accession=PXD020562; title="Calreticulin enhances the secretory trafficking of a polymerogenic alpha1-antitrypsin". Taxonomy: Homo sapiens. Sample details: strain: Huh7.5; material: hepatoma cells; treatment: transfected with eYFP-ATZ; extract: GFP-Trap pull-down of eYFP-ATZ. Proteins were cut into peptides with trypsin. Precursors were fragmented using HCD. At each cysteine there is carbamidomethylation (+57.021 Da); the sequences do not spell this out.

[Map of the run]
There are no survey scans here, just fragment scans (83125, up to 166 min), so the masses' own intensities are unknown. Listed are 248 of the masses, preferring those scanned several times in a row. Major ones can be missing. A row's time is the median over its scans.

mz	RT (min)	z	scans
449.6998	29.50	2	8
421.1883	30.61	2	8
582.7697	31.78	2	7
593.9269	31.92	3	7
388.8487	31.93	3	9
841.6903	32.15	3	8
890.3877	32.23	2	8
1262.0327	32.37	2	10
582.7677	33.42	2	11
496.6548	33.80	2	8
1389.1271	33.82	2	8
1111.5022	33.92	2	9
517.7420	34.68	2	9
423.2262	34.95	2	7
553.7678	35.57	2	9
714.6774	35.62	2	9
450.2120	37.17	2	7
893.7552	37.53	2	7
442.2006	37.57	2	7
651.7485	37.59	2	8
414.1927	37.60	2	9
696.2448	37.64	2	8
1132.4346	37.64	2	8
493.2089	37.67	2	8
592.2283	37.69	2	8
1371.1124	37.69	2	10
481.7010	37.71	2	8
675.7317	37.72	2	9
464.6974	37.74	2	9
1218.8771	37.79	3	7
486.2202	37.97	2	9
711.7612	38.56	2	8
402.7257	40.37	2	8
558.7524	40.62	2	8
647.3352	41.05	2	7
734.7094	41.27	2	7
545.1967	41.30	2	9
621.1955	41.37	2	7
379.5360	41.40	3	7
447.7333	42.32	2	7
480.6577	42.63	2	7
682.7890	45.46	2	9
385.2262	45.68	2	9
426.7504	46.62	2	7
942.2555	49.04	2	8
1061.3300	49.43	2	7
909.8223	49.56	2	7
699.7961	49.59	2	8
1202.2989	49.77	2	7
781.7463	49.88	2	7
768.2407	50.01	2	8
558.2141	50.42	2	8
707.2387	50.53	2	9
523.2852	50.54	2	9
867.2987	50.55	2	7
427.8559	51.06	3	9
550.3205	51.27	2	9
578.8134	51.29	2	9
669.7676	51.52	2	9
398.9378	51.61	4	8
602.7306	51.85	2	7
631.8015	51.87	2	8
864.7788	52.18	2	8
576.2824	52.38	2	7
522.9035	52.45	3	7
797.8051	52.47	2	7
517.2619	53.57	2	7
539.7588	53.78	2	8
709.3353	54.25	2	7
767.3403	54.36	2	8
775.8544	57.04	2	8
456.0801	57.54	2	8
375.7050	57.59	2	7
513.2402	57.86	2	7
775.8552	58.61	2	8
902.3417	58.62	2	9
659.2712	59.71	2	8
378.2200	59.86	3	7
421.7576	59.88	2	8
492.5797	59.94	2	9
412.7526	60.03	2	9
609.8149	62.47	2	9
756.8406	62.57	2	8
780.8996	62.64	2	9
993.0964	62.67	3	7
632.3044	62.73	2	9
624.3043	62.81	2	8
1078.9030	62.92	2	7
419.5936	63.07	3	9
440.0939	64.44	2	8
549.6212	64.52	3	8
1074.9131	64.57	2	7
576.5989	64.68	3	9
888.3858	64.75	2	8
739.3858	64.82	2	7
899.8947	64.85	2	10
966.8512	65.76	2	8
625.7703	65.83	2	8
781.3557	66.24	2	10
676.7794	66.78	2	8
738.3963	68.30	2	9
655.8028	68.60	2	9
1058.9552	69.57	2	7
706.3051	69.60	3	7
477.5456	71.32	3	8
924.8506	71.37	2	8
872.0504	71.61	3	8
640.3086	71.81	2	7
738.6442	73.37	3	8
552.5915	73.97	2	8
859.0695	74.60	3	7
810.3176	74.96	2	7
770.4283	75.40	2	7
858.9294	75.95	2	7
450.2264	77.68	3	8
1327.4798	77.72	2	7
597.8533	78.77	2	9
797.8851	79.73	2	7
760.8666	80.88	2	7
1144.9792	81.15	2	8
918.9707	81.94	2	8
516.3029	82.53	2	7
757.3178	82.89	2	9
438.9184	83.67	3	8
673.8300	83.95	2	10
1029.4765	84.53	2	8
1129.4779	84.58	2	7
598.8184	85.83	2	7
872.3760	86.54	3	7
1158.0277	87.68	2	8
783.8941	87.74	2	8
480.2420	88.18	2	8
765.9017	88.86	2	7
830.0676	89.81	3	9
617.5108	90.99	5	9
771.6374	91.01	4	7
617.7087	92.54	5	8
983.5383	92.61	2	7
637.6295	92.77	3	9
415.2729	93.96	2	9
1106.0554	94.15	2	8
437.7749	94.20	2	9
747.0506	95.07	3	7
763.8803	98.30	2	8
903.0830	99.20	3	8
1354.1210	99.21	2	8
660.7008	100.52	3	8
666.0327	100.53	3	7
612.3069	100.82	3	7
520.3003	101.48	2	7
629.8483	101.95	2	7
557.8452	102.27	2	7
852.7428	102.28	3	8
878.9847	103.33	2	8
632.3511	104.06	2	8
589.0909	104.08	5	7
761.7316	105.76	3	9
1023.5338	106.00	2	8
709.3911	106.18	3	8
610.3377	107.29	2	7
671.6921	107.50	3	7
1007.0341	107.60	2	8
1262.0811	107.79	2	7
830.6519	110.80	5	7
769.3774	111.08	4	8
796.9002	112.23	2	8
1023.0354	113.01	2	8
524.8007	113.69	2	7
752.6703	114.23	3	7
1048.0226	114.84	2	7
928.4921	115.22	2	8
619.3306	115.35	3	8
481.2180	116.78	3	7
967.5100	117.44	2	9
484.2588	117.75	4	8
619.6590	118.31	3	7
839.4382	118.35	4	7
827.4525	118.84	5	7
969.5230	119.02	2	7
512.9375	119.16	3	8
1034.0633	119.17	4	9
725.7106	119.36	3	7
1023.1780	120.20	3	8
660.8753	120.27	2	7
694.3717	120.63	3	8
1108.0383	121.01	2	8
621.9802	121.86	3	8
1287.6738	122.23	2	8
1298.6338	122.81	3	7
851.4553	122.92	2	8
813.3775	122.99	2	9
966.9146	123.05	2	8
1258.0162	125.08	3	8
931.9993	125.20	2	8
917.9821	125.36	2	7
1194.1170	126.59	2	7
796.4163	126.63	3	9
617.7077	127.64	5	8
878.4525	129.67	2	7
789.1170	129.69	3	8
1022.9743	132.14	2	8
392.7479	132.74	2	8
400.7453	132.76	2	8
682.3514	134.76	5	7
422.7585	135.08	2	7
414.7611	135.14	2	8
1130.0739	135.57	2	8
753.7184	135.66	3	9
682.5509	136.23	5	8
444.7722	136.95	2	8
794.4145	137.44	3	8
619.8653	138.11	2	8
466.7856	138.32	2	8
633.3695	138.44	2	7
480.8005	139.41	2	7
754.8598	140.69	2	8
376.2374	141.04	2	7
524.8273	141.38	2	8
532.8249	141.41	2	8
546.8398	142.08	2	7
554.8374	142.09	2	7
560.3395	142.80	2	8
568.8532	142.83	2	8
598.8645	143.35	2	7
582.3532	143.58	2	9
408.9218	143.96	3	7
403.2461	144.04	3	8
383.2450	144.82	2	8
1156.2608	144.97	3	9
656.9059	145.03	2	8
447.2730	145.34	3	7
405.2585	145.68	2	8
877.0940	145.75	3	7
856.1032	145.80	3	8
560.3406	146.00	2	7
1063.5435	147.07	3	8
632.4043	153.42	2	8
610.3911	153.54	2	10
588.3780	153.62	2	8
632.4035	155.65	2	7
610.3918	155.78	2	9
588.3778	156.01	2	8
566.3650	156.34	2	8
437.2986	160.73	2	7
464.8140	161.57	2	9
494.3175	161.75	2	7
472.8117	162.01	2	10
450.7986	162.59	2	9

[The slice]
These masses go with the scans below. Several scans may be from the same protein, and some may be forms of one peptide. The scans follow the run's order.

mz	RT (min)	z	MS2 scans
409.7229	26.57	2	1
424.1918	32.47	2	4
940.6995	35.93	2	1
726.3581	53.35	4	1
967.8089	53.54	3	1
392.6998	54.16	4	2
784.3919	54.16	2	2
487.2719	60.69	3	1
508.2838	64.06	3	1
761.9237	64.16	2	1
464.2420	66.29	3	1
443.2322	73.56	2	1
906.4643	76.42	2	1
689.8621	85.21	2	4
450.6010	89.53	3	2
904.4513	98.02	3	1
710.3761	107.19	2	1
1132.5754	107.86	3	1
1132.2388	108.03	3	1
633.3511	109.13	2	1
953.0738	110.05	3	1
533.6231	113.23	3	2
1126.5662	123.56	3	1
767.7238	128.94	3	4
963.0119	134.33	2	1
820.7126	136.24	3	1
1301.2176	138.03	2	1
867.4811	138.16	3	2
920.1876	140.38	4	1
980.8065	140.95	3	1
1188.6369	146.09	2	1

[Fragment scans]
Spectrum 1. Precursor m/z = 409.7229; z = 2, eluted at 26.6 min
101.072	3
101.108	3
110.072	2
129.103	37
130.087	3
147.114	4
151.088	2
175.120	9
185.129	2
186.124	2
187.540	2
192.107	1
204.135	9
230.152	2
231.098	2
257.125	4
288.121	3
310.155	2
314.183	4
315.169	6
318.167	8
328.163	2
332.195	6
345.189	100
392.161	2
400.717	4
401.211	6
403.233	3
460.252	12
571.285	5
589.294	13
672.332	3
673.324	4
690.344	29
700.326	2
Ion assignments:
| m/z | ion |
|---|---|
| 147.11 | y1 |
| 204.14 | y2 |
| 332.20 | y3 |
| 403.23 | y4 |
| 460.25 | y5 |
| 589.29 | y6 |
| 690.34 | y7 |
| 230.15 | b2 |
| 672.33 | b7 |
| 129.10 | y1-H2O |
| 130.09 | y1-NH3 |
| 186.12 | y2-H2O |
| 314.18 | y3-H2O |
| 315.17 | y3-NH3 |
| 571.29 | y6-H2O |
| 673.32 | y7-NH3 |
| 101.11 | a1 |
| 400.72 | parent-H2O++ |
| 401.21 | parent-NH3++ |
| 257.13 | internal-GAQ |
| 288.12 | internal-TEG |
| 101.07 | imm(Q) |
ID: KTEGAQGK (0.99)

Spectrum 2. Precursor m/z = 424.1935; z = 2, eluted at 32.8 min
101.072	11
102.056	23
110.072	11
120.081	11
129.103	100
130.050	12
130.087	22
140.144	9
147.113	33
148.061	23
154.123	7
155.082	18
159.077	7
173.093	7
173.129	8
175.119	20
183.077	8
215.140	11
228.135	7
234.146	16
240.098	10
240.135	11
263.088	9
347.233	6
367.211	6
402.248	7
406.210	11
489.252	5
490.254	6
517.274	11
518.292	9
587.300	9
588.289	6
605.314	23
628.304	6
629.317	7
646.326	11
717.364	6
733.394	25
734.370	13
Ion assignments:
| m/z | ion |
|---|---|
| 148.06 | y1 |
| 263.09 | y2 |
| 159.08 | b2 |
| 130.05 | y1-H2O |
| 240.14 | b3-H2O |
| 101.07 | imm(Q) |
| 102.06 | imm(E) |
ID: GTVQQADE (0.90)

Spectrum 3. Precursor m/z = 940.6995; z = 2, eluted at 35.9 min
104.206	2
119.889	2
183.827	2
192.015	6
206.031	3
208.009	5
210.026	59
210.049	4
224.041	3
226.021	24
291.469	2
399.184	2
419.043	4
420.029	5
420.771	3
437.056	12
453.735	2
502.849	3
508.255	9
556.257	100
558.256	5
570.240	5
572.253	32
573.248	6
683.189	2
Ion assignments: -
ID: no confident match

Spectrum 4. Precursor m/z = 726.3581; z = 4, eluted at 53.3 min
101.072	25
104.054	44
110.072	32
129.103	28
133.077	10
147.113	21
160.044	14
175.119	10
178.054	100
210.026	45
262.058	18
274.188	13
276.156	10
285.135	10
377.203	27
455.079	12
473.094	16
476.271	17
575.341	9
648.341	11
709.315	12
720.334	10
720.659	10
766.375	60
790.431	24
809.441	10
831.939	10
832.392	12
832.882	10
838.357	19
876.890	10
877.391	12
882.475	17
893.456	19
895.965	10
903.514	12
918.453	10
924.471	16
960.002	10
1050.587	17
Ion assignments:
| m/z | ion |
|---|---|
| 147.11 | y1 |
| 276.16 | y2 |
| 377.20 | y3 |
| 476.27 | y4 |
| 575.34 | y5 |
| 790.43 | y7 |
| 903.51 | y8 |
| 1050.59 | y9 |
| 709.32 | b7 |
| 838.36 | b8 |
| 876.89 | b15++ |
| 129.10 | y1-H2O |
| 831.94 | y14-NH3++ |
| 895.97 | y15-NH3++ |
| 960.00 | y16-NH3++ |
| 101.07 | imm(Q) |
| 104.05 | imm(M) |
| 110.07 | imm(H) |
| 877.39 | b15++ iso1 |
ID: MPSHQGAEQQQQQHHVFISQVVTEK with an M+1 precursor (0.90)

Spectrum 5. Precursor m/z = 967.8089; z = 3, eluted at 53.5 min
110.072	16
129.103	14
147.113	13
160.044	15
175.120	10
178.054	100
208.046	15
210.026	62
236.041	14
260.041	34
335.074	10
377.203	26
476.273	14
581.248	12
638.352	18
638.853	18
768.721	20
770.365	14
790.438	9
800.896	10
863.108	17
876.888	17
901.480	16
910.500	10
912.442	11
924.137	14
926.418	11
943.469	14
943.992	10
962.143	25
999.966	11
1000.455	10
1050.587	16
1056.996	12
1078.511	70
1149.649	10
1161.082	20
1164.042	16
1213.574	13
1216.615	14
Ion assignments:
| m/z | ion |
|---|---|
| 147.11 | y1 |
| 377.20 | y3 |
| 476.27 | y4 |
| 790.44 | y7 |
| 1050.59 | y9 |
| 1149.65 | y10 |
| 1161.08 | y20++ |
| 581.25 | b5 |
| 876.89 | b15++ |
| 926.42 | b16++ |
| 999.97 | b17++ |
| 1164.04 | b20++ |
| 1213.57 | b21++ |
| 129.10 | y1-H2O |
| 1216.62 | y21-NH3++ |
| 962.14 | parent-NH3+++ |
| 110.07 | imm(H) |
ID: MPSHQGAEQQQQQHHVFISQVVTEK (0.90)

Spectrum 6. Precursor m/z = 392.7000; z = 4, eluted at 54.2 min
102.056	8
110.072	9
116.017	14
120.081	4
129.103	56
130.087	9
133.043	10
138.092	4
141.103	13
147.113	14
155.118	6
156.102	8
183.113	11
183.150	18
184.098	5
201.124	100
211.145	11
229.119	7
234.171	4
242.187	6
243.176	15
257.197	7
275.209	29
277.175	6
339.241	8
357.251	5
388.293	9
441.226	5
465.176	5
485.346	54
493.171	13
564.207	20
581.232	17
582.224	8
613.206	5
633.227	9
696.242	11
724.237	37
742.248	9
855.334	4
Ion assignments:
| m/z | ion |
|---|---|
| 147.11 | y1 |
| 275.21 | y2 |
| 388.29 | y3 |
| 485.35 | y4 |
| 243.18 | y4++ |
| 277.18 | y7+++ |
| 229.12 | b2 |
| 129.10 | y1-H2O |
| 130.09 | y1-NH3 |
| 257.20 | y2-H2O |
| 201.12 | a2 |
| 183.15 | internal-IP-CO |
| 211.15 | internal-IP |
| 242.19 | internal-IK |
| 339.24 | internal-PIK |
| 102.06 | imm(E) |
| 110.07 | imm(H) |
| 133.04 | imm(C(cam)) |
ID: DLEEDHACIPIKK (0.99)

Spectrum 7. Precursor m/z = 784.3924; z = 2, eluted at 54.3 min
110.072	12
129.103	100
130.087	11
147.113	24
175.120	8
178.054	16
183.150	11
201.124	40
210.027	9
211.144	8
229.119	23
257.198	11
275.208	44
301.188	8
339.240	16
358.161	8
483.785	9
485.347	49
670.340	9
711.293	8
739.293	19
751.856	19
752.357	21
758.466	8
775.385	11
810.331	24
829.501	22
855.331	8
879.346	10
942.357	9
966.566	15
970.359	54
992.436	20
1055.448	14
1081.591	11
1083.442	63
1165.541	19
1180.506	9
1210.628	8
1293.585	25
Same neutral mass as scan 6, in a different charge state and at about the same time. The peaks in common include scan 6's b2, y1, y2 and y4.
Ion assignments:
| m/z | ion |
|---|---|
| 147.11 | y1 |
| 275.21 | y2 |
| 485.35 | y4 |
| 758.47 | y6 |
| 829.50 | y7 |
| 966.57 | y8 |
| 483.79 | y8++ |
| 1081.59 | y9 |
| 1210.63 | y10 |
| 670.34 | y11++ |
| 229.12 | b2 |
| 358.16 | b3 |
| 739.29 | b6 |
| 810.33 | b7 |
| 970.36 | b8 |
| 1083.44 | b9 |
| 1180.51 | b10 |
| 1293.59 | b11 |
| 129.10 | y1-H2O |
| 130.09 | y1-NH3 |
| 257.20 | y2-H2O |
| 201.12 | a2 |
| 711.29 | a6 |
| 1055.45 | a9 |
| 775.39 | parent-H2O++ |
| 183.15 | internal-IP-CO |
| 211.14 | internal-IP |
| 339.24 | internal-PIK |
| 110.07 | imm(H) |
ID: DLEEDHACIPIKK (0.99)

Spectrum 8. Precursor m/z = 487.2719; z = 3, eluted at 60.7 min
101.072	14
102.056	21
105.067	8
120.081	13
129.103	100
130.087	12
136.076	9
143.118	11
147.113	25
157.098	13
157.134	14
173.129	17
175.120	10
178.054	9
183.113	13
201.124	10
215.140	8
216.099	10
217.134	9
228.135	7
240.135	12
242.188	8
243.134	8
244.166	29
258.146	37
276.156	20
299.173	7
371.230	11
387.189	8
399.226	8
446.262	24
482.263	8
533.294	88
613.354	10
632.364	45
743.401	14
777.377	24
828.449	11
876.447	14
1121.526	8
Ion assignments:
| m/z | ion |
|---|---|
| 147.11 | y1 |
| 276.16 | y2 |
| 446.26 | y4 |
| 533.29 | y5 |
| 632.36 | y6 |
| 242.19 | b2 |
| 371.23 | b3 |
| 613.35 | b5 |
| 828.45 | b7 |
| 129.10 | y1-H2O |
| 130.09 | y1-NH3 |
| 258.15 | y2-H2O |
| 743.40 | y7-NH3 |
| 215.14 | internal-EL-CO |
| 216.10 | internal-SQ |
| 243.13 | internal-EL |
| 387.19 | internal-SGLE |
| 101.07 | imm(Q) |
| 102.06 | imm(E) |
ID: LKELESQVSGLEK (0.99)
Probably co-isolated: GVAINMVTEEDKR, charge 3, m/z 487.92; its peaks: b2 157.10, y1 175.12, b3 228.14, y6 777.38, y7 876.45, y9 1121.53

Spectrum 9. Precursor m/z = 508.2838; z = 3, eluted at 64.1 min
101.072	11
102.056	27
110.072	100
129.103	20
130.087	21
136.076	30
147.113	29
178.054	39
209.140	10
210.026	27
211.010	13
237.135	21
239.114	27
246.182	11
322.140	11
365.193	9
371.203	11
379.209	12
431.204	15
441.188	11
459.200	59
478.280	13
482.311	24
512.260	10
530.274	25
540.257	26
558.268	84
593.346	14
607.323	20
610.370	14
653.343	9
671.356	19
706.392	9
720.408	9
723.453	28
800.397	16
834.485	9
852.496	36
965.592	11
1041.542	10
Ion assignments:
| m/z | ion |
|---|---|
| 147.11 | y1 |
| 246.18 | y2 |
| 482.31 | y4 |
| 610.37 | y5 |
| 723.45 | y6 |
| 852.50 | y7 |
| 239.11 | b2 |
| 459.20 | b4 |
| 558.27 | b5 |
| 671.36 | b6 |
| 800.40 | b7 |
| 1041.54 | b9 |
| 129.10 | y1-H2O |
| 130.09 | y1-NH3 |
| 593.35 | y5-NH3 |
| 834.49 | y7-H2O |
| 441.19 | b4-H2O |
| 540.26 | b5-H2O |
| 653.34 | b6-H2O |
| 431.20 | a4 |
| 530.27 | a5 |
| 209.14 | internal-HV-CO |
| 237.14 | internal-HV |
| 322.14 | internal-TGY |
| 365.19 | internal-QHV |
| 379.21 | internal-LQH |
| 478.28 | internal-LQHV |
| 101.07 | imm(Q) |
| 102.06 | imm(E) |
| 110.07 | imm(H) |
| 136.08 | imm(Y) |
ID: HTGYVIELQHVVK (0.99)

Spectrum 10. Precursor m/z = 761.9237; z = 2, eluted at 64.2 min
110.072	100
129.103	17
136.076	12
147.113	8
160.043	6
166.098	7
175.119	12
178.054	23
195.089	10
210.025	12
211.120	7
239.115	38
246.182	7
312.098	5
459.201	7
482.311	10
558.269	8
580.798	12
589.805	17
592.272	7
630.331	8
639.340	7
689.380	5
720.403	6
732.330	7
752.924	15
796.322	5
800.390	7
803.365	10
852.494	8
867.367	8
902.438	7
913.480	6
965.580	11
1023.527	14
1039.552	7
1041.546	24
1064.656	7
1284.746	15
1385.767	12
Same neutral mass as scan 9, in a different charge state and at about the same time. Shared peaks include scan 9's b4, b5, b7, b9, y1, y2, y4 and y7.
Ion assignments:
| m/z | ion |
|---|---|
| 147.11 | y1 |
| 246.18 | y2 |
| 482.31 | y4 |
| 852.49 | y7 |
| 965.58 | y8 |
| 1064.66 | y9 |
| 1284.75 | y11 |
| 1385.77 | y12 |
| 239.12 | b2 |
| 459.20 | b4 |
| 558.27 | b5 |
| 800.39 | b7 |
| 913.48 | b8 |
| 1041.55 | b9 |
| 589.81 | b10++ |
| 639.34 | b11++ |
| 129.10 | y1-H2O |
| 1023.53 | b9-H2O |
| 580.80 | b10-H2O++ |
| 630.33 | b11-H2O++ |
| 211.12 | a2 |
| 752.92 | parent-H2O++ |
| 110.07 | imm(H) |
| 136.08 | imm(Y) |
ID: HTGYVIELQHVVK (0.99)

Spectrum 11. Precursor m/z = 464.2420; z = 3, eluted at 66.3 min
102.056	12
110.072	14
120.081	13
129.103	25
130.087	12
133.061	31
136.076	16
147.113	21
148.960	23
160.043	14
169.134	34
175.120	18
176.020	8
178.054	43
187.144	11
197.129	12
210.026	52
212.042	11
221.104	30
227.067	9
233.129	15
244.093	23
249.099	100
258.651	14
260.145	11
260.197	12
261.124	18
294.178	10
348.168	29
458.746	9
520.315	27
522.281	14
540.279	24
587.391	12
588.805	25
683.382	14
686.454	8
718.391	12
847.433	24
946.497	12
Ion assignments:
| m/z | ion |
|---|---|
| 147.11 | y1 |
| 718.39 | y6 |
| 847.43 | y7 |
| 946.50 | y8 |
| 522.28 | y9++ |
| 249.10 | b2 |
| 348.17 | b3 |
| 129.10 | y1-H2O |
| 130.09 | y1-NH3 |
| 221.10 | a2 |
| 102.06 | imm(E) |
| 110.07 | imm(H) |
| 120.08 | imm(F) |
ID: (-17.03)-QHVPVESSHLFK (0.99)

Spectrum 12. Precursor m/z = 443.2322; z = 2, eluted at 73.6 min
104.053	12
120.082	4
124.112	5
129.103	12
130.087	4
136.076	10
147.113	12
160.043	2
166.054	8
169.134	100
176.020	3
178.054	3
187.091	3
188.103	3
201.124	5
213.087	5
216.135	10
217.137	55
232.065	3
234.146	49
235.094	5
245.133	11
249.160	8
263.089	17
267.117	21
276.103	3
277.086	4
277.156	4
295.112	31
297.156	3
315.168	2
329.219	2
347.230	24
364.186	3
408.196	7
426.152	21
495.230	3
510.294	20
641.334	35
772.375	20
Ion assignments:
| m/z | ion |
|---|---|
| 147.11 | y1 |
| 234.15 | y2 |
| 347.23 | y3 |
| 510.29 | y4 |
| 641.33 | y5 |
| 772.38 | y6 |
| 245.13 | b2 |
| 129.10 | y1-H2O |
| 130.09 | y1-NH3 |
| 216.14 | y2-H2O |
| 329.22 | y3-H2O |
| 217.14 | a2 |
| 201.12 | internal-IS |
| 235.09 | internal-MM-CO |
| 249.16 | internal-YI-CO |
| 263.09 | internal-MM |
| 267.12 | internal-MY-CO |
| 277.16 | internal-YI |
| 295.11 | internal-MY |
| 364.19 | internal-YIS |
| 408.20 | internal-MYI |
| 426.15 | internal-MMY |
| 495.23 | internal-MYIS |
| 104.05 | imm(M) |
| 136.08 | imm(Y) |
ID: LMMYISK (0.99)

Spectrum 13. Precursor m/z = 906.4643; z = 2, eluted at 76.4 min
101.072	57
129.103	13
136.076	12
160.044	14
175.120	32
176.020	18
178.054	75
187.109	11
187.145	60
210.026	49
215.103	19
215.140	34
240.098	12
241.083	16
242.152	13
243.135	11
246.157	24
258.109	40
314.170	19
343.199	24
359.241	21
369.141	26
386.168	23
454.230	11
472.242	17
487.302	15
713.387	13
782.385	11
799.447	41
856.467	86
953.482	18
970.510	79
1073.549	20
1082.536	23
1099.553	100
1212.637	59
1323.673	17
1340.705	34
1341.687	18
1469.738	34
Ion assignments:
| m/z | ion |
|---|---|
| 175.12 | y1 |
| 246.16 | y2 |
| 359.24 | y3 |
| 487.30 | y4 |
| 799.45 | y7 |
| 856.47 | y8 |
| 970.51 | y9 |
| 1099.55 | y10 |
| 1212.64 | y11 |
| 1340.71 | y12 |
| 1469.74 | y13 |
| 215.14 | b2 |
| 343.20 | b3 |
| 472.24 | b4 |
| 713.39 | b6 |
| 953.48 | y9-NH3 |
| 1082.54 | y10-NH3 |
| 1323.67 | y12-NH3 |
| 454.23 | b4-H2O |
| 187.15 | a2 |
| 240.10 | internal-QE-H2O |
| 242.15 | internal-LQ |
| 243.14 | internal-LE |
| 258.11 | internal-QE |
| 386.17 | internal-QEQ |
| 101.07 | imm(Q) |
ID: TLQEQLENGPNTQLAR (0.99)

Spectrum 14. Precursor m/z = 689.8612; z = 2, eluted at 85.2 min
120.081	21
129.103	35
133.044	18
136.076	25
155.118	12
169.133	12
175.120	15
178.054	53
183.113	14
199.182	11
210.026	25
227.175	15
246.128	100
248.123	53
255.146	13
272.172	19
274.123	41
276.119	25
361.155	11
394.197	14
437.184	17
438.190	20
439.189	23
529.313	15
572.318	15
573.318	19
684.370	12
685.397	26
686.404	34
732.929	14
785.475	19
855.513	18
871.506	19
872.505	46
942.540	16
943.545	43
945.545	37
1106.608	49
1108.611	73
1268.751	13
Ion assignments:
| m/z | ion |
|---|---|
| 175.12 | y1 |
| 272.17 | y2 |
| 572.32 | y5 |
| 685.40 | y6 |
| 871.51 | y8 |
| 942.54 | y9 |
| 274.12 | b2 |
| 437.18 | b3 |
| 255.15 | y2-NH3 |
| 133.04 | a1 |
| 246.13 | a2 |
| 136.08 | imm(Y) |
ID: CLYASVLTAQPR (0.99)

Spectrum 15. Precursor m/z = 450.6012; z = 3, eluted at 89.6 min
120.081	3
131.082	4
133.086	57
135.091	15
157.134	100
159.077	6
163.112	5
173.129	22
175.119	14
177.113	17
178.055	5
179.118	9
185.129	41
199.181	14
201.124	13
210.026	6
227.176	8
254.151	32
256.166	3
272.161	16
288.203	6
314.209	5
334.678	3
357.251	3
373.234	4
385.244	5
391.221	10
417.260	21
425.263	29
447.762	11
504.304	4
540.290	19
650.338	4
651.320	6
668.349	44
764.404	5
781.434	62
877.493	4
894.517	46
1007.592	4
Ion assignments:
| m/z | ion |
|---|---|
| 175.12 | y1 |
| 288.20 | y2 |
| 425.26 | y3 |
| 540.29 | y4 |
| 668.35 | y5 |
| 334.68 | y5++ |
| 781.43 | y6 |
| 391.22 | y6++ |
| 894.52 | y7 |
| 447.76 | y7++ |
| 504.30 | y8++ |
| 185.13 | b2 |
| 256.17 | b3 |
| 650.34 | y5-H2O |
| 651.32 | y5-NH3 |
| 764.40 | y6-NH3 |
| 877.49 | y7-NH3 |
| 157.13 | a2 |
| 131.08 | internal-AS-CO |
| 159.08 | internal-AS |
| 173.13 | internal-SI-CO |
| 199.18 | internal-IL-CO |
| 201.12 | internal-SI |
| 227.18 | internal-IL |
| 254.15 | internal-LAS-H2O |
| 272.16 | internal-LAS |
| 314.21 | internal-SIL |
| 385.24 | internal-LASI |
ID: ALASILLQDHIR (0.99)

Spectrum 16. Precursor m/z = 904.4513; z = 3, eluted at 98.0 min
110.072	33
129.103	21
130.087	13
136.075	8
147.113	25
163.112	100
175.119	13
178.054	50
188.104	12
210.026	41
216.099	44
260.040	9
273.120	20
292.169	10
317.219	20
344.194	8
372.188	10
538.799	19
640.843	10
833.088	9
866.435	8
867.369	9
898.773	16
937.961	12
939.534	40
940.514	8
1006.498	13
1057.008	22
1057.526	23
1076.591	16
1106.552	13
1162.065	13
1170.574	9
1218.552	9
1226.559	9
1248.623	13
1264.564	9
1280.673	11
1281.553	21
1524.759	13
Ion assignments:
| m/z | ion |
|---|---|
| 147.11 | y1 |
| 317.22 | y3 |
| 939.53 | y9 |
| 1076.59 | y10 |
| 538.80 | y10++ |
| 1280.67 | y12 |
| 640.84 | y12++ |
| 1524.76 | y14 |
| 937.96 | y17++ |
| 1006.50 | y18++ |
| 1057.01 | y19++ |
| 1106.55 | y20++ |
| 1170.57 | y21++ |
| 1248.62 | y23++ |
| 866.44 | y24+++ |
| 216.10 | b2 |
| 273.12 | b3 |
| 372.19 | b4 |
| 1226.56 | b23++ |
| 129.10 | y1-H2O |
| 130.09 | y1-NH3 |
| 1162.07 | y21-NH3++ |
| 188.10 | a2 |
| 344.19 | a4 |
| 898.77 | parent-NH3+++ |
| 110.07 | imm(H) |
ID: NTGVQVTHNHVEDGFHGAFSFLGLK (0.99)

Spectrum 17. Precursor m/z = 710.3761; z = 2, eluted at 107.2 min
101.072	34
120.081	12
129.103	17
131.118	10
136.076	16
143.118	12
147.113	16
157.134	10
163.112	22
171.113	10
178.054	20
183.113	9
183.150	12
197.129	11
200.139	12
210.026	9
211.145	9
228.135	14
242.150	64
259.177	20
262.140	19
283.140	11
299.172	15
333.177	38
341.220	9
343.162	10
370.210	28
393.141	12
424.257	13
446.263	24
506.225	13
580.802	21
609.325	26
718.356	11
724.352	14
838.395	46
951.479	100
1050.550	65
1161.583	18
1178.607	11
Ion assignments:
| m/z | ion |
|---|---|
| 147.11 | y1 |
| 262.14 | y2 |
| 333.18 | y3 |
| 446.26 | y4 |
| 609.33 | y5 |
| 724.35 | y6 |
| 838.40 | y7 |
| 951.48 | y8 |
| 1050.55 | y9 |
| 1178.61 | y10 |
| 242.15 | b3 |
| 370.21 | b4 |
| 129.10 | y1-H2O |
| 1161.58 | y10-NH3 |
| 580.80 | y10-H2O++ |
| 101.07 | a2 |
| 143.12 | internal-GL-CO |
| 171.11 | internal-GL |
| 200.14 | internal-QV-CO |
| 228.14 | internal-QV |
| 299.17 | internal-GLQ |
| 341.22 | internal-LQV |
| 343.16 | internal-LND |
| 393.14 | internal-NDY |
| 506.23 | internal-LNDY |
| 136.08 | imm(Y) |
ID: AGLQVLNDYLADK (0.99)

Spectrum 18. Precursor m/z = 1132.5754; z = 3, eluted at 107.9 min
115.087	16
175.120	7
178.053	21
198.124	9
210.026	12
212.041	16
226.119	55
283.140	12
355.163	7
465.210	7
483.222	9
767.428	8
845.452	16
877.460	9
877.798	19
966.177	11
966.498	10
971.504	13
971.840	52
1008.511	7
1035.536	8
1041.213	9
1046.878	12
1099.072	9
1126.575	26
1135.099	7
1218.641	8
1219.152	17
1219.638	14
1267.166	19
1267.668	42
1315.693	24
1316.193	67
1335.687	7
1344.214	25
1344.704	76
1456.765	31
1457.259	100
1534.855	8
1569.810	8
Ion assignments:
| m/z | ion |
|---|---|
| 175.12 | y1 |
| 767.43 | y16++ |
| 1099.07 | y23++ |
| 1218.64 | y26++ |
| 1267.17 | y27++ |
| 1315.69 | y28++ |
| 1344.21 | y29++ |
| 1456.77 | y31++ |
| 355.16 | b3 |
| 483.22 | b4 |
| 971.50 | y11-NH3 |
| 1335.69 | y29-NH3++ |
| 465.21 | b4-H2O |
| 1126.58 | parent-NH3+++ |
| 283.14 | internal-PQG |
| 1219.15 | y26++ iso1 |
| 1267.67 | y27++ iso1 |
| 1316.19 | y28++ iso1 |
| 1344.70 | y29++ iso1 |
| 1457.26 | y31++ iso1 |
ID: QEPQPQGPPPAAGAVASYDYLVIGGGSGGLASARR with an M+1 precursor (0.70) / QEPQPQ(+0.98)GPPPAAGAVASYDYLVIGGGSGGLASARR (0.15)

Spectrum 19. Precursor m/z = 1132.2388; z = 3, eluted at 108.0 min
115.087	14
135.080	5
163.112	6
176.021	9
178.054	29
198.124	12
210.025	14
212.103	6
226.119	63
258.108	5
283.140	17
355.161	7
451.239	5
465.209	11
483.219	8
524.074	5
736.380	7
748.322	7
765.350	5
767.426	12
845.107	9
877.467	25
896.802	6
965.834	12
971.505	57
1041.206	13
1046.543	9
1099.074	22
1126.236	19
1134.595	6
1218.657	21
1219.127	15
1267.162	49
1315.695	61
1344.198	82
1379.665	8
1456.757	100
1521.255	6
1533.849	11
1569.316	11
Ion assignments:
| m/z | ion |
|---|---|
| 1533.85 | y16 |
| 767.43 | y16++ |
| 1099.07 | y23++ |
| 1134.60 | y24++ |
| 1267.16 | y27++ |
| 1315.70 | y28++ |
| 1344.20 | y29++ |
| 1456.76 | y31++ |
| 1569.32 | y33++ |
| 1046.54 | y33+++ |
| 258.11 | b2 |
| 355.16 | b3 |
| 483.22 | b4 |
| 765.35 | b7 |
| 971.51 | y11-NH3 |
| 465.21 | b4-H2O |
| 748.32 | b7-NH3 |
| 1126.24 | parent-H2O+++ |
| 198.12 | internal-PQ-CO |
| 226.12 | internal-PQ |
| 283.14 | internal-PQG |
ID: QEPQPQGPPPAAGAVASYDYLVIGGGSGGLASARR (0.90)

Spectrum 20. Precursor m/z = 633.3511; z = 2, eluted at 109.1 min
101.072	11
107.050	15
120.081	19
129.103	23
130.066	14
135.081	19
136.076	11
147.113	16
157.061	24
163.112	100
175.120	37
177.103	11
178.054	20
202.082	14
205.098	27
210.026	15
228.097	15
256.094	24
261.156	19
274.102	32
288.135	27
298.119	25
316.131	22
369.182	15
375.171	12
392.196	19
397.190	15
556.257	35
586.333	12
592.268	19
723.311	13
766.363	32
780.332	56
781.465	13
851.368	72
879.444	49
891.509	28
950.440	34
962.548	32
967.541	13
Ion assignments:
| m/z | ion |
|---|---|
| 175.12 | y1 |
| 891.51 | y8 |
| 962.55 | y9 |
| 205.10 | b2 |
| 177.10 | a2 |
| 120.08 | imm(F) |
ID: GFVAGATNILFR (0.50)
Probably co-isolated: DGTILCTLMNK, charge 2, m/z 633.31; its peaks: y1 147.11, y2 261.16, b3 274.10, y3 392.20, y6 766.36, y7 879.44

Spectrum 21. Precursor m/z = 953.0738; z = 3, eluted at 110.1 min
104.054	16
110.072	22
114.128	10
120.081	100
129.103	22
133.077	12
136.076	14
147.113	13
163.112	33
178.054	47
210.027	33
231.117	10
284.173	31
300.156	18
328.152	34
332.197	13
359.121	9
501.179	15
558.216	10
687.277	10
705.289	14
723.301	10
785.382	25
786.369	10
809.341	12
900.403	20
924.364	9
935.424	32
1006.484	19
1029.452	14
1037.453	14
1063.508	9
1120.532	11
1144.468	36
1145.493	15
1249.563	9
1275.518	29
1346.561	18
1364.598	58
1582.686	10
Ion assignments:
| m/z | ion |
|---|---|
| 147.11 | y1 |
| 284.17 | y2 |
| 785.38 | y7 |
| 900.40 | y8 |
| 1029.45 | y9 |
| 1144.47 | y10 |
| 1275.52 | y11 |
| 1346.56 | y12 |
| 328.15 | b3 |
| 1006.48 | b9 |
| 1063.51 | b10 |
| 1120.53 | b11 |
| 1249.56 | b12 |
| 1364.60 | b13 |
| 1582.69 | b15 |
| 129.10 | y1-H2O |
| 300.16 | a3 |
| 359.12 | internal-GGED |
| 104.05 | imm(M) |
| 110.07 | imm(H) |
| 120.08 | imm(F) |
ID: (+42.01)-ADVLDLHEAGGEDFAMDEDGDESIHK (0.99)

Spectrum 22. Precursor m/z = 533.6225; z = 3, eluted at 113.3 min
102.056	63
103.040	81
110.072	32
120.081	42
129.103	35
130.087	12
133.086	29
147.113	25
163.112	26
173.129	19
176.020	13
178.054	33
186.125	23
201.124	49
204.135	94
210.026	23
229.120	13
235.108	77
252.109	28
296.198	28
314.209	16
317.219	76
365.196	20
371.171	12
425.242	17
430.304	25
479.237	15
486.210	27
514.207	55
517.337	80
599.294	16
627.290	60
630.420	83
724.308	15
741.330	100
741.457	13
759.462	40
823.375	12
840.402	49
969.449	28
Ion assignments:
| m/z | ion |
|---|---|
| 147.11 | y1 |
| 204.14 | y2 |
| 317.22 | y3 |
| 430.30 | y4 |
| 517.34 | y5 |
| 630.42 | y6 |
| 759.46 | y7 |
| 514.21 | b4 |
| 627.29 | b5 |
| 741.33 | b6 |
| 371.17 | b6++ |
| 840.40 | b7 |
| 969.45 | b8 |
| 129.10 | y1-H2O |
| 130.09 | y1-NH3 |
| 186.13 | y2-H2O |
| 741.46 | y7-H2O |
| 724.31 | b6-NH3 |
| 823.38 | b7-NH3 |
| 235.11 | a2 |
| 486.21 | a4 |
| 599.29 | a5 |
| 173.13 | internal-LS-CO |
| 201.12 | internal-LS |
| 229.12 | internal-VE |
| 252.11 | internal-NH |
| 296.20 | internal-LSL-H2O |
| 314.21 | internal-LSL |
| 365.20 | internal-NHI |
| 479.24 | internal-NHIN |
| 102.06 | imm(E) |
| 110.07 | imm(H) |
| 120.08 | imm(F) |
ID: DFNHINVELSLLGK (0.99)

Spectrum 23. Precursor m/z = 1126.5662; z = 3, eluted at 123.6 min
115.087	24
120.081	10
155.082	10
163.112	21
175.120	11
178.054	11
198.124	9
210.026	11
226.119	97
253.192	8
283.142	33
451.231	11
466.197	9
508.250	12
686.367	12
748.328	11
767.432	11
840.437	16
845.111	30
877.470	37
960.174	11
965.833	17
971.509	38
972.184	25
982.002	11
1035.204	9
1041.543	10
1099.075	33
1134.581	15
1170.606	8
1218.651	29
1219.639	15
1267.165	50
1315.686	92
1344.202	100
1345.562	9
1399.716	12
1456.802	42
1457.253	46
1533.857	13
Compared with scan 19, the neutral mass is about 17.02 Da lighter. Shared peaks include that scan's y16, y16++, y23++, y27++, y28++ and y29++. Moved by the same mass: scan 19's b4 to 466.20, b7 to 748.33.
Ion assignments:
| m/z | ion |
|---|---|
| 175.12 | y1 |
| 1533.86 | y16 |
| 767.43 | y16++ |
| 1099.08 | y23++ |
| 1267.17 | y27++ |
| 1315.69 | y28++ |
| 1344.20 | y29++ |
| 466.20 | b4 |
| 748.33 | b7 |
| 971.51 | y11-NH3 |
| 1399.72 | y30-NH3++ |
| 155.08 | internal-GP |
| 198.12 | internal-PQ-CO |
| 226.12 | internal-PQ |
| 283.14 | internal-PQG |
| 451.23 | internal-PQPQ |
| 508.25 | internal-PQPQG |
ID: (-17.03)-QEPQPQGPPPAAGAVASYDYLVIGGGSGGLASARR (0.90)

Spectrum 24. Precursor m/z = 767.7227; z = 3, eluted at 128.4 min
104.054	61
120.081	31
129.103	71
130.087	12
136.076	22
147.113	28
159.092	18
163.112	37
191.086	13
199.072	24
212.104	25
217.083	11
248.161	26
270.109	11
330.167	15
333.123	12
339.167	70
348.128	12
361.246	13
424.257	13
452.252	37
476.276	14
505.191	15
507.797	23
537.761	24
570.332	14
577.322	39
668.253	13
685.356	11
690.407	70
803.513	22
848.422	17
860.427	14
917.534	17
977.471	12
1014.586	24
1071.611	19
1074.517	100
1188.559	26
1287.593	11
Ion assignments:
| m/z | ion |
|---|---|
| 147.11 | y1 |
| 248.16 | y2 |
| 361.25 | y3 |
| 476.28 | y4 |
| 577.32 | y5 |
| 690.41 | y6 |
| 917.53 | y8 |
| 1014.59 | y9 |
| 507.80 | y9++ |
| 1071.61 | y10 |
| 1287.59 | b11 |
| 129.10 | y1-H2O |
| 130.09 | y1-NH3 |
| 270.11 | internal-GPD |
| 330.17 | internal-LTD |
| 120.08 | imm(F) |
| 159.09 | imm(W) |
ID: K(+68.03)IWCFGPDGTGPNILTDITK (0.80)

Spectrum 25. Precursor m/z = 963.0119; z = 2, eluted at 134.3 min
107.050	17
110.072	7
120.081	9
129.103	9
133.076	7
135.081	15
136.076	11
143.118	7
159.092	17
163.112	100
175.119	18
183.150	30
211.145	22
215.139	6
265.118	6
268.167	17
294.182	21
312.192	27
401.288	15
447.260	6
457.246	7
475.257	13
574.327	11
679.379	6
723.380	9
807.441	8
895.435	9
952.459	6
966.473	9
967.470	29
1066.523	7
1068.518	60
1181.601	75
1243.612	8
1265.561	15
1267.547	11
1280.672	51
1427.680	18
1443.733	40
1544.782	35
Ion assignments:
| m/z | ion |
|---|---|
| 175.12 | y1 |
| 401.29 | y3 |
| 679.38 | y5 |
| 807.44 | y6 |
| 967.47 | y7 |
| 1068.52 | y8 |
| 1181.60 | y9 |
| 1280.67 | y10 |
| 1443.73 | y11 |
| 1544.78 | y12 |
| 268.17 | b3 |
| 143.12 | a2 |
| 183.15 | internal-LP-CO |
| 211.15 | internal-LP |
| 215.14 | internal-LT |
| 265.12 | internal-TY |
| 294.18 | internal-PLT-H2O |
| 312.19 | internal-PLT |
| 475.26 | internal-PLTY |
| 574.33 | internal-PLTYV |
| 136.08 | imm(Y) |
ID: GLPLTYVITCQYDLLR (0.99)

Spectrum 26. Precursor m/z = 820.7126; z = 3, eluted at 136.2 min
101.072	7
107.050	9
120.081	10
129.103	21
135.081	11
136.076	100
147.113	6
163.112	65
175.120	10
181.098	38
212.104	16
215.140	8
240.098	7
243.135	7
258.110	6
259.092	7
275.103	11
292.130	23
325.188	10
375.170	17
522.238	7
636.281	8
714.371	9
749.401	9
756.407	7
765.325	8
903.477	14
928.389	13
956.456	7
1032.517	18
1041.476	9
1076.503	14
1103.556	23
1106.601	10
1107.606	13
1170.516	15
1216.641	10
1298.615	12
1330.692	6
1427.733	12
Ion assignments: -
ID: none found

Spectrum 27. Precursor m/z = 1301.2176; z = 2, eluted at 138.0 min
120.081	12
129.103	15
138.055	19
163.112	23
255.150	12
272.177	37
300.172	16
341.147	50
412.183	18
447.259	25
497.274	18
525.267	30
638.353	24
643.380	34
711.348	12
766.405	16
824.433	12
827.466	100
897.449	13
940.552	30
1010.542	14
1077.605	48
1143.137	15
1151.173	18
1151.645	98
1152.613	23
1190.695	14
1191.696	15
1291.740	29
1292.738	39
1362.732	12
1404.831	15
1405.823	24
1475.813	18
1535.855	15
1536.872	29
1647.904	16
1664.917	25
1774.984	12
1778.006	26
Ion assignments:
| m/z | ion |
|---|---|
| 447.26 | y4 |
| 643.38 | y6 |
| 827.47 | y8 |
| 940.55 | y9 |
| 1077.61 | y10 |
| 1190.70 | y11 |
| 1291.74 | y12 |
| 1404.83 | y13 |
| 1535.86 | y14 |
| 1664.92 | y15 |
| 1778.01 | y16 |
| 1151.65 | y22++ |
| 300.17 | b2 |
| 711.35 | b7 |
| 824.43 | b8 |
| 1774.98 | b16 |
| 129.10 | y1-H2O |
| 1647.90 | y15-NH3 |
| 272.18 | a2 |
| 341.15 | internal-PAGD |
| 412.18 | internal-PAGDA |
| 497.27 | internal-PVTAQ |
| 525.27 | internal-PAGDAL |
| 1191.70 | y11 iso1 |
| 1292.74 | y12 iso1 |
| 1405.82 | y13 iso1 |
ID: WLPAGDALLQ(+0.98)MITIHLPSPVTAQK (0.85)

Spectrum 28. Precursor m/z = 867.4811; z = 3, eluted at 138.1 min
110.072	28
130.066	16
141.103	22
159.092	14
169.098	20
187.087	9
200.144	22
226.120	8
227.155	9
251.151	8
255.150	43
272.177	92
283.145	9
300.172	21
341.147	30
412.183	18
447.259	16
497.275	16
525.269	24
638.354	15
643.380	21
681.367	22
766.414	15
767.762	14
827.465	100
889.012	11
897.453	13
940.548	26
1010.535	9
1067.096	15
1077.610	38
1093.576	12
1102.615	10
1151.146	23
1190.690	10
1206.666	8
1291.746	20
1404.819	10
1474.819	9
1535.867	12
Against scan 27, the neutral mass is about 1.00 Da lighter. The peaks in common include scan 27's y6, y8, y9, y10, y11, y12, y13 and y14. Moved by the same mass, divided by the ion's charge: that scan's y22++ to 1151.15.
Ion assignments:
| m/z | ion |
|---|---|
| 447.26 | y4 |
| 643.38 | y6 |
| 827.47 | y8 |
| 940.55 | y9 |
| 1077.61 | y10 |
| 1190.69 | y11 |
| 1291.75 | y12 |
| 1404.82 | y13 |
| 1535.87 | y14 |
| 889.01 | y16++ |
| 1067.10 | y20++ |
| 1102.62 | y21++ |
| 1151.15 | y22++ |
| 767.76 | y22+++ |
| 300.17 | b2 |
| 272.18 | a2 |
| 141.10 | internal-PA-CO |
| 169.10 | internal-PA |
| 226.12 | internal-PAG |
| 251.15 | internal-IH |
| 341.15 | internal-PAGD |
| 412.18 | internal-PAGDA |
| 497.28 | internal-PVTAQ |
| 525.27 | internal-PAGDAL |
| 110.07 | imm(H) |
| 159.09 | imm(W) |
ID: WLPAGDALLQMITIHLPSPVTAQK (0.99)

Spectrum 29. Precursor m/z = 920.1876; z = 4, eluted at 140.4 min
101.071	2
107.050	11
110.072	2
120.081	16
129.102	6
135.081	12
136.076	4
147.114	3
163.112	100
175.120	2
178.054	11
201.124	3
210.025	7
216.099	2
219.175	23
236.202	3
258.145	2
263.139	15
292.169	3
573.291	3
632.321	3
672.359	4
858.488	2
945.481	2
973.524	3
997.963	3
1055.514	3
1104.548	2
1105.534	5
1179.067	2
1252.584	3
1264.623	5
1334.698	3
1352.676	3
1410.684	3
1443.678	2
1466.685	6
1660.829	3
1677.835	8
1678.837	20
Ion assignments:
| m/z | ion |
|---|---|
| 147.11 | y1 |
| 632.32 | y5 |
| 858.49 | y7 |
| 973.52 | y8 |
| 1104.55 | y9 |
| 1352.68 | y11 |
| 997.96 | y16++ |
| 573.29 | b5 |
| 672.36 | b6 |
| 1466.69 | b25++ |
| 129.10 | y1-H2O |
| 258.15 | y2-H2O |
| 101.07 | imm(Q) |
| 110.07 | imm(H) |
| 120.08 | imm(F) |
ID: SKEDLVSQGFTEFTIEDFHNTFMDLIEQVEK with an M+1 precursor (0.45) / SKEDLVSQGFTEFTIEDFHN(+0.98)TFMDLIEQVEK (0.30)

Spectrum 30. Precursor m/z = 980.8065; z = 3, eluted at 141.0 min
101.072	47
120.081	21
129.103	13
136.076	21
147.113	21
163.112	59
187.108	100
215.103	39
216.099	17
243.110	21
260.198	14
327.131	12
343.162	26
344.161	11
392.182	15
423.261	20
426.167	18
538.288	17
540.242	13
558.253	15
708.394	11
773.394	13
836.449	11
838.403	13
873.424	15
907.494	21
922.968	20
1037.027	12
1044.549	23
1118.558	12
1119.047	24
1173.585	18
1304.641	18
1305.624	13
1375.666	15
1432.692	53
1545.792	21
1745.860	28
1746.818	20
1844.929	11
Ion assignments:
| m/z | ion |
|---|---|
| 147.11 | y1 |
| 260.20 | y2 |
| 423.26 | y3 |
| 538.29 | y4 |
| 708.39 | y6 |
| 836.45 | y7 |
| 907.49 | y8 |
| 1044.55 | y9 |
| 1173.59 | y10 |
| 1304.64 | y11 |
| 1375.67 | y12 |
| 1432.69 | y13 |
| 1545.79 | y14 |
| 773.39 | y14++ |
| 1745.86 | y16 |
| 873.42 | y16++ |
| 1844.93 | y17 |
| 922.97 | y17++ |
| 1037.03 | y19++ |
| 1118.56 | y20++ |
| 215.10 | b2 |
| 343.16 | b3 |
| 558.25 | b5 |
| 129.10 | y1-H2O |
| 540.24 | b5-H2O |
| 187.11 | a2 |
| 216.10 | internal-NT |
| 243.11 | internal-QN |
| 392.18 | internal-YDI |
| 426.17 | internal-FYD |
| 101.07 | imm(Q) |
| 120.08 | imm(F) |
| 136.08 | imm(Y) |
ID: DVQNTFYDIVAELGAMEHAQAVDYIK (0.99)

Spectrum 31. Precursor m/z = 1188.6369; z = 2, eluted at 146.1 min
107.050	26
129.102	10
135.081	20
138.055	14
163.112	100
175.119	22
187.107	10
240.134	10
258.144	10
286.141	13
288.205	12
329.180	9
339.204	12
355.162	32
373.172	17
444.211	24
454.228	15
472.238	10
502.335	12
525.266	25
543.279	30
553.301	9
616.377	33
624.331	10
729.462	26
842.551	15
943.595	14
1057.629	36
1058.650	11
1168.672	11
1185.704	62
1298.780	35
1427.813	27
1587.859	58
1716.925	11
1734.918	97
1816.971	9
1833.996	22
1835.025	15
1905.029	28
Ion assignments:
| m/z | ion |
|---|---|
| 175.12 | y1 |
| 288.21 | y2 |
| 502.34 | y4 |
| 616.38 | y5 |
| 729.46 | y6 |
| 842.55 | y7 |
| 943.60 | y8 |
| 1057.63 | y9 |
| 1185.70 | y10 |
| 1298.78 | y11 |
| 1427.81 | y12 |
| 1587.86 | y13 |
| 1734.92 | y14 |
| 1834.00 | y15 |
| 1905.03 | y16 |
| 286.14 | b3 |
| 373.17 | b4 |
| 472.24 | b5 |
| 543.28 | b6 |
| 1168.67 | y10-NH3 |
| 1716.93 | y14-H2O |
| 1816.97 | y15-NH3 |
| 355.16 | b4-H2O |
| 454.23 | b5-H2O |
| 525.27 | b6-H2O |
| 624.33 | b7-H2O |
| 187.11 | a2 |
| 258.14 | a3 |
| 329.18 | internal-NTL |
ID: VDASVAVFCEIQNTLINTLIR (0.99)

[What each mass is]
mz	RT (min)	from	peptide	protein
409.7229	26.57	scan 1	KTEGAQGK	RRBP1
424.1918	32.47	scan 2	GTVQQADE	RPL9
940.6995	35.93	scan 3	unknown	-
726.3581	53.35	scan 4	MPSHQGAEQQQQQHHVFISQVVTEK with an M+1 precursor	SEC31A
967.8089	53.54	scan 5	MPSHQGAEQQQQQHHVFISQVVTEK	SEC31A
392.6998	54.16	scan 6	DLEEDHACIPIKK	EEF2
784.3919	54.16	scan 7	DLEEDHACIPIKK	EEF2
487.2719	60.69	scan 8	LKELESQVSGLEK	RRBP1
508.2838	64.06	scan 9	HTGYVIELQHVVK	QARS1
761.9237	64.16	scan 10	HTGYVIELQHVVK	QARS1
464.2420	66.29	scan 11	(-17.03)-QHVPVESSHLFK	AADAC
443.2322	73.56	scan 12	LMMYISK	EEF2
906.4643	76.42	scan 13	TLQEQLENGPNTQLAR	RRBP1
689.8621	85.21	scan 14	CLYASVLTAQPR	EEF2
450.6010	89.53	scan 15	ALASILLQDHIR	ATL3
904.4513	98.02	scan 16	NTGVQVTHNHVEDGFHGAFSFLGLK	AADAC
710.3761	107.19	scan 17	AGLQVLNDYLADK	EEF1B2
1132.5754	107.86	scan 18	QEPQPQGPPPAAGAVASYDYLVIGGGSGGLASARR with an M+1 precursor (uncertain)	GSR
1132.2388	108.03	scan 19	QEPQPQGPPPAAGAVASYDYLVIGGGSGGLASARR	GSR
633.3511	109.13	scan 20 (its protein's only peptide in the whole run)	GFVAGATNILFR (uncertain)	AVL9, if the peptide is right (rests on one peptide)
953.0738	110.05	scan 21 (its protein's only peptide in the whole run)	(+42.01)-ADVLDLHEAGGEDFAMDEDGDESIHK	RBM8A (rests on one peptide)
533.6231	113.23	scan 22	DFNHINVELSLLGK	RPL9
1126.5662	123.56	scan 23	(-17.03)-QEPQPQGPPPAAGAVASYDYLVIGGGSGGLASARR	GSR
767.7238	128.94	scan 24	K(+68.03)IWCFGPDGTGPNILTDITK (uncertain)	EEF2, if the peptide is right
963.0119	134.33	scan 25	GLPLTYVITCQYDLLR	AADAC
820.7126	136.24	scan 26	unknown	-
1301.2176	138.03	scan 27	WLPAGDALLQ(+0.98)MITIHLPSPVTAQK	EEF2
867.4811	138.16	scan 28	WLPAGDALLQMITIHLPSPVTAQK	EEF2
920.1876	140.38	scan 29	SKEDLVSQGFTEFTIEDFHNTFMDLIEQVEK with an M+1 precursor (only a guess)	OTUB1, if the peptide is right
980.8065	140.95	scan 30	DVQNTFYDIVAELGAMEHAQAVDYIK	POR
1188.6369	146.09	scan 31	VDASVAVFCEIQNTLINTLIR	ACADSB

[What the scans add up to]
- Scans 1, 8 and 13: 3 peptides of Ribosome-binding protein 1 (RRBP1, Q9P2E9). These scans cover residues 521-528, 782-797 and 989-1001 of its 1410 residues.
- Scans 2 and 22: 2 peptides of Large ribosomal subunit protein uL6 (RPL9, P32969). These scans cover residues 37-50 and 185-192 of its 192 residues.
- Scans 6, 7, 12, 14, 27 and 28: 4 peptides of Elongation factor 2 (EEF2, P13639). These scans cover residues 343-366, 394-400, 560-572 and 728-739 of its 858 residues. Scan 24 may belong here too.
- Scans 11, 16 and 25: 3 peptides of Arylacetamide deacetylase (AADAC, P22760). These scans cover residues 268-279, 331-346 and 358-382 of its 399 residues.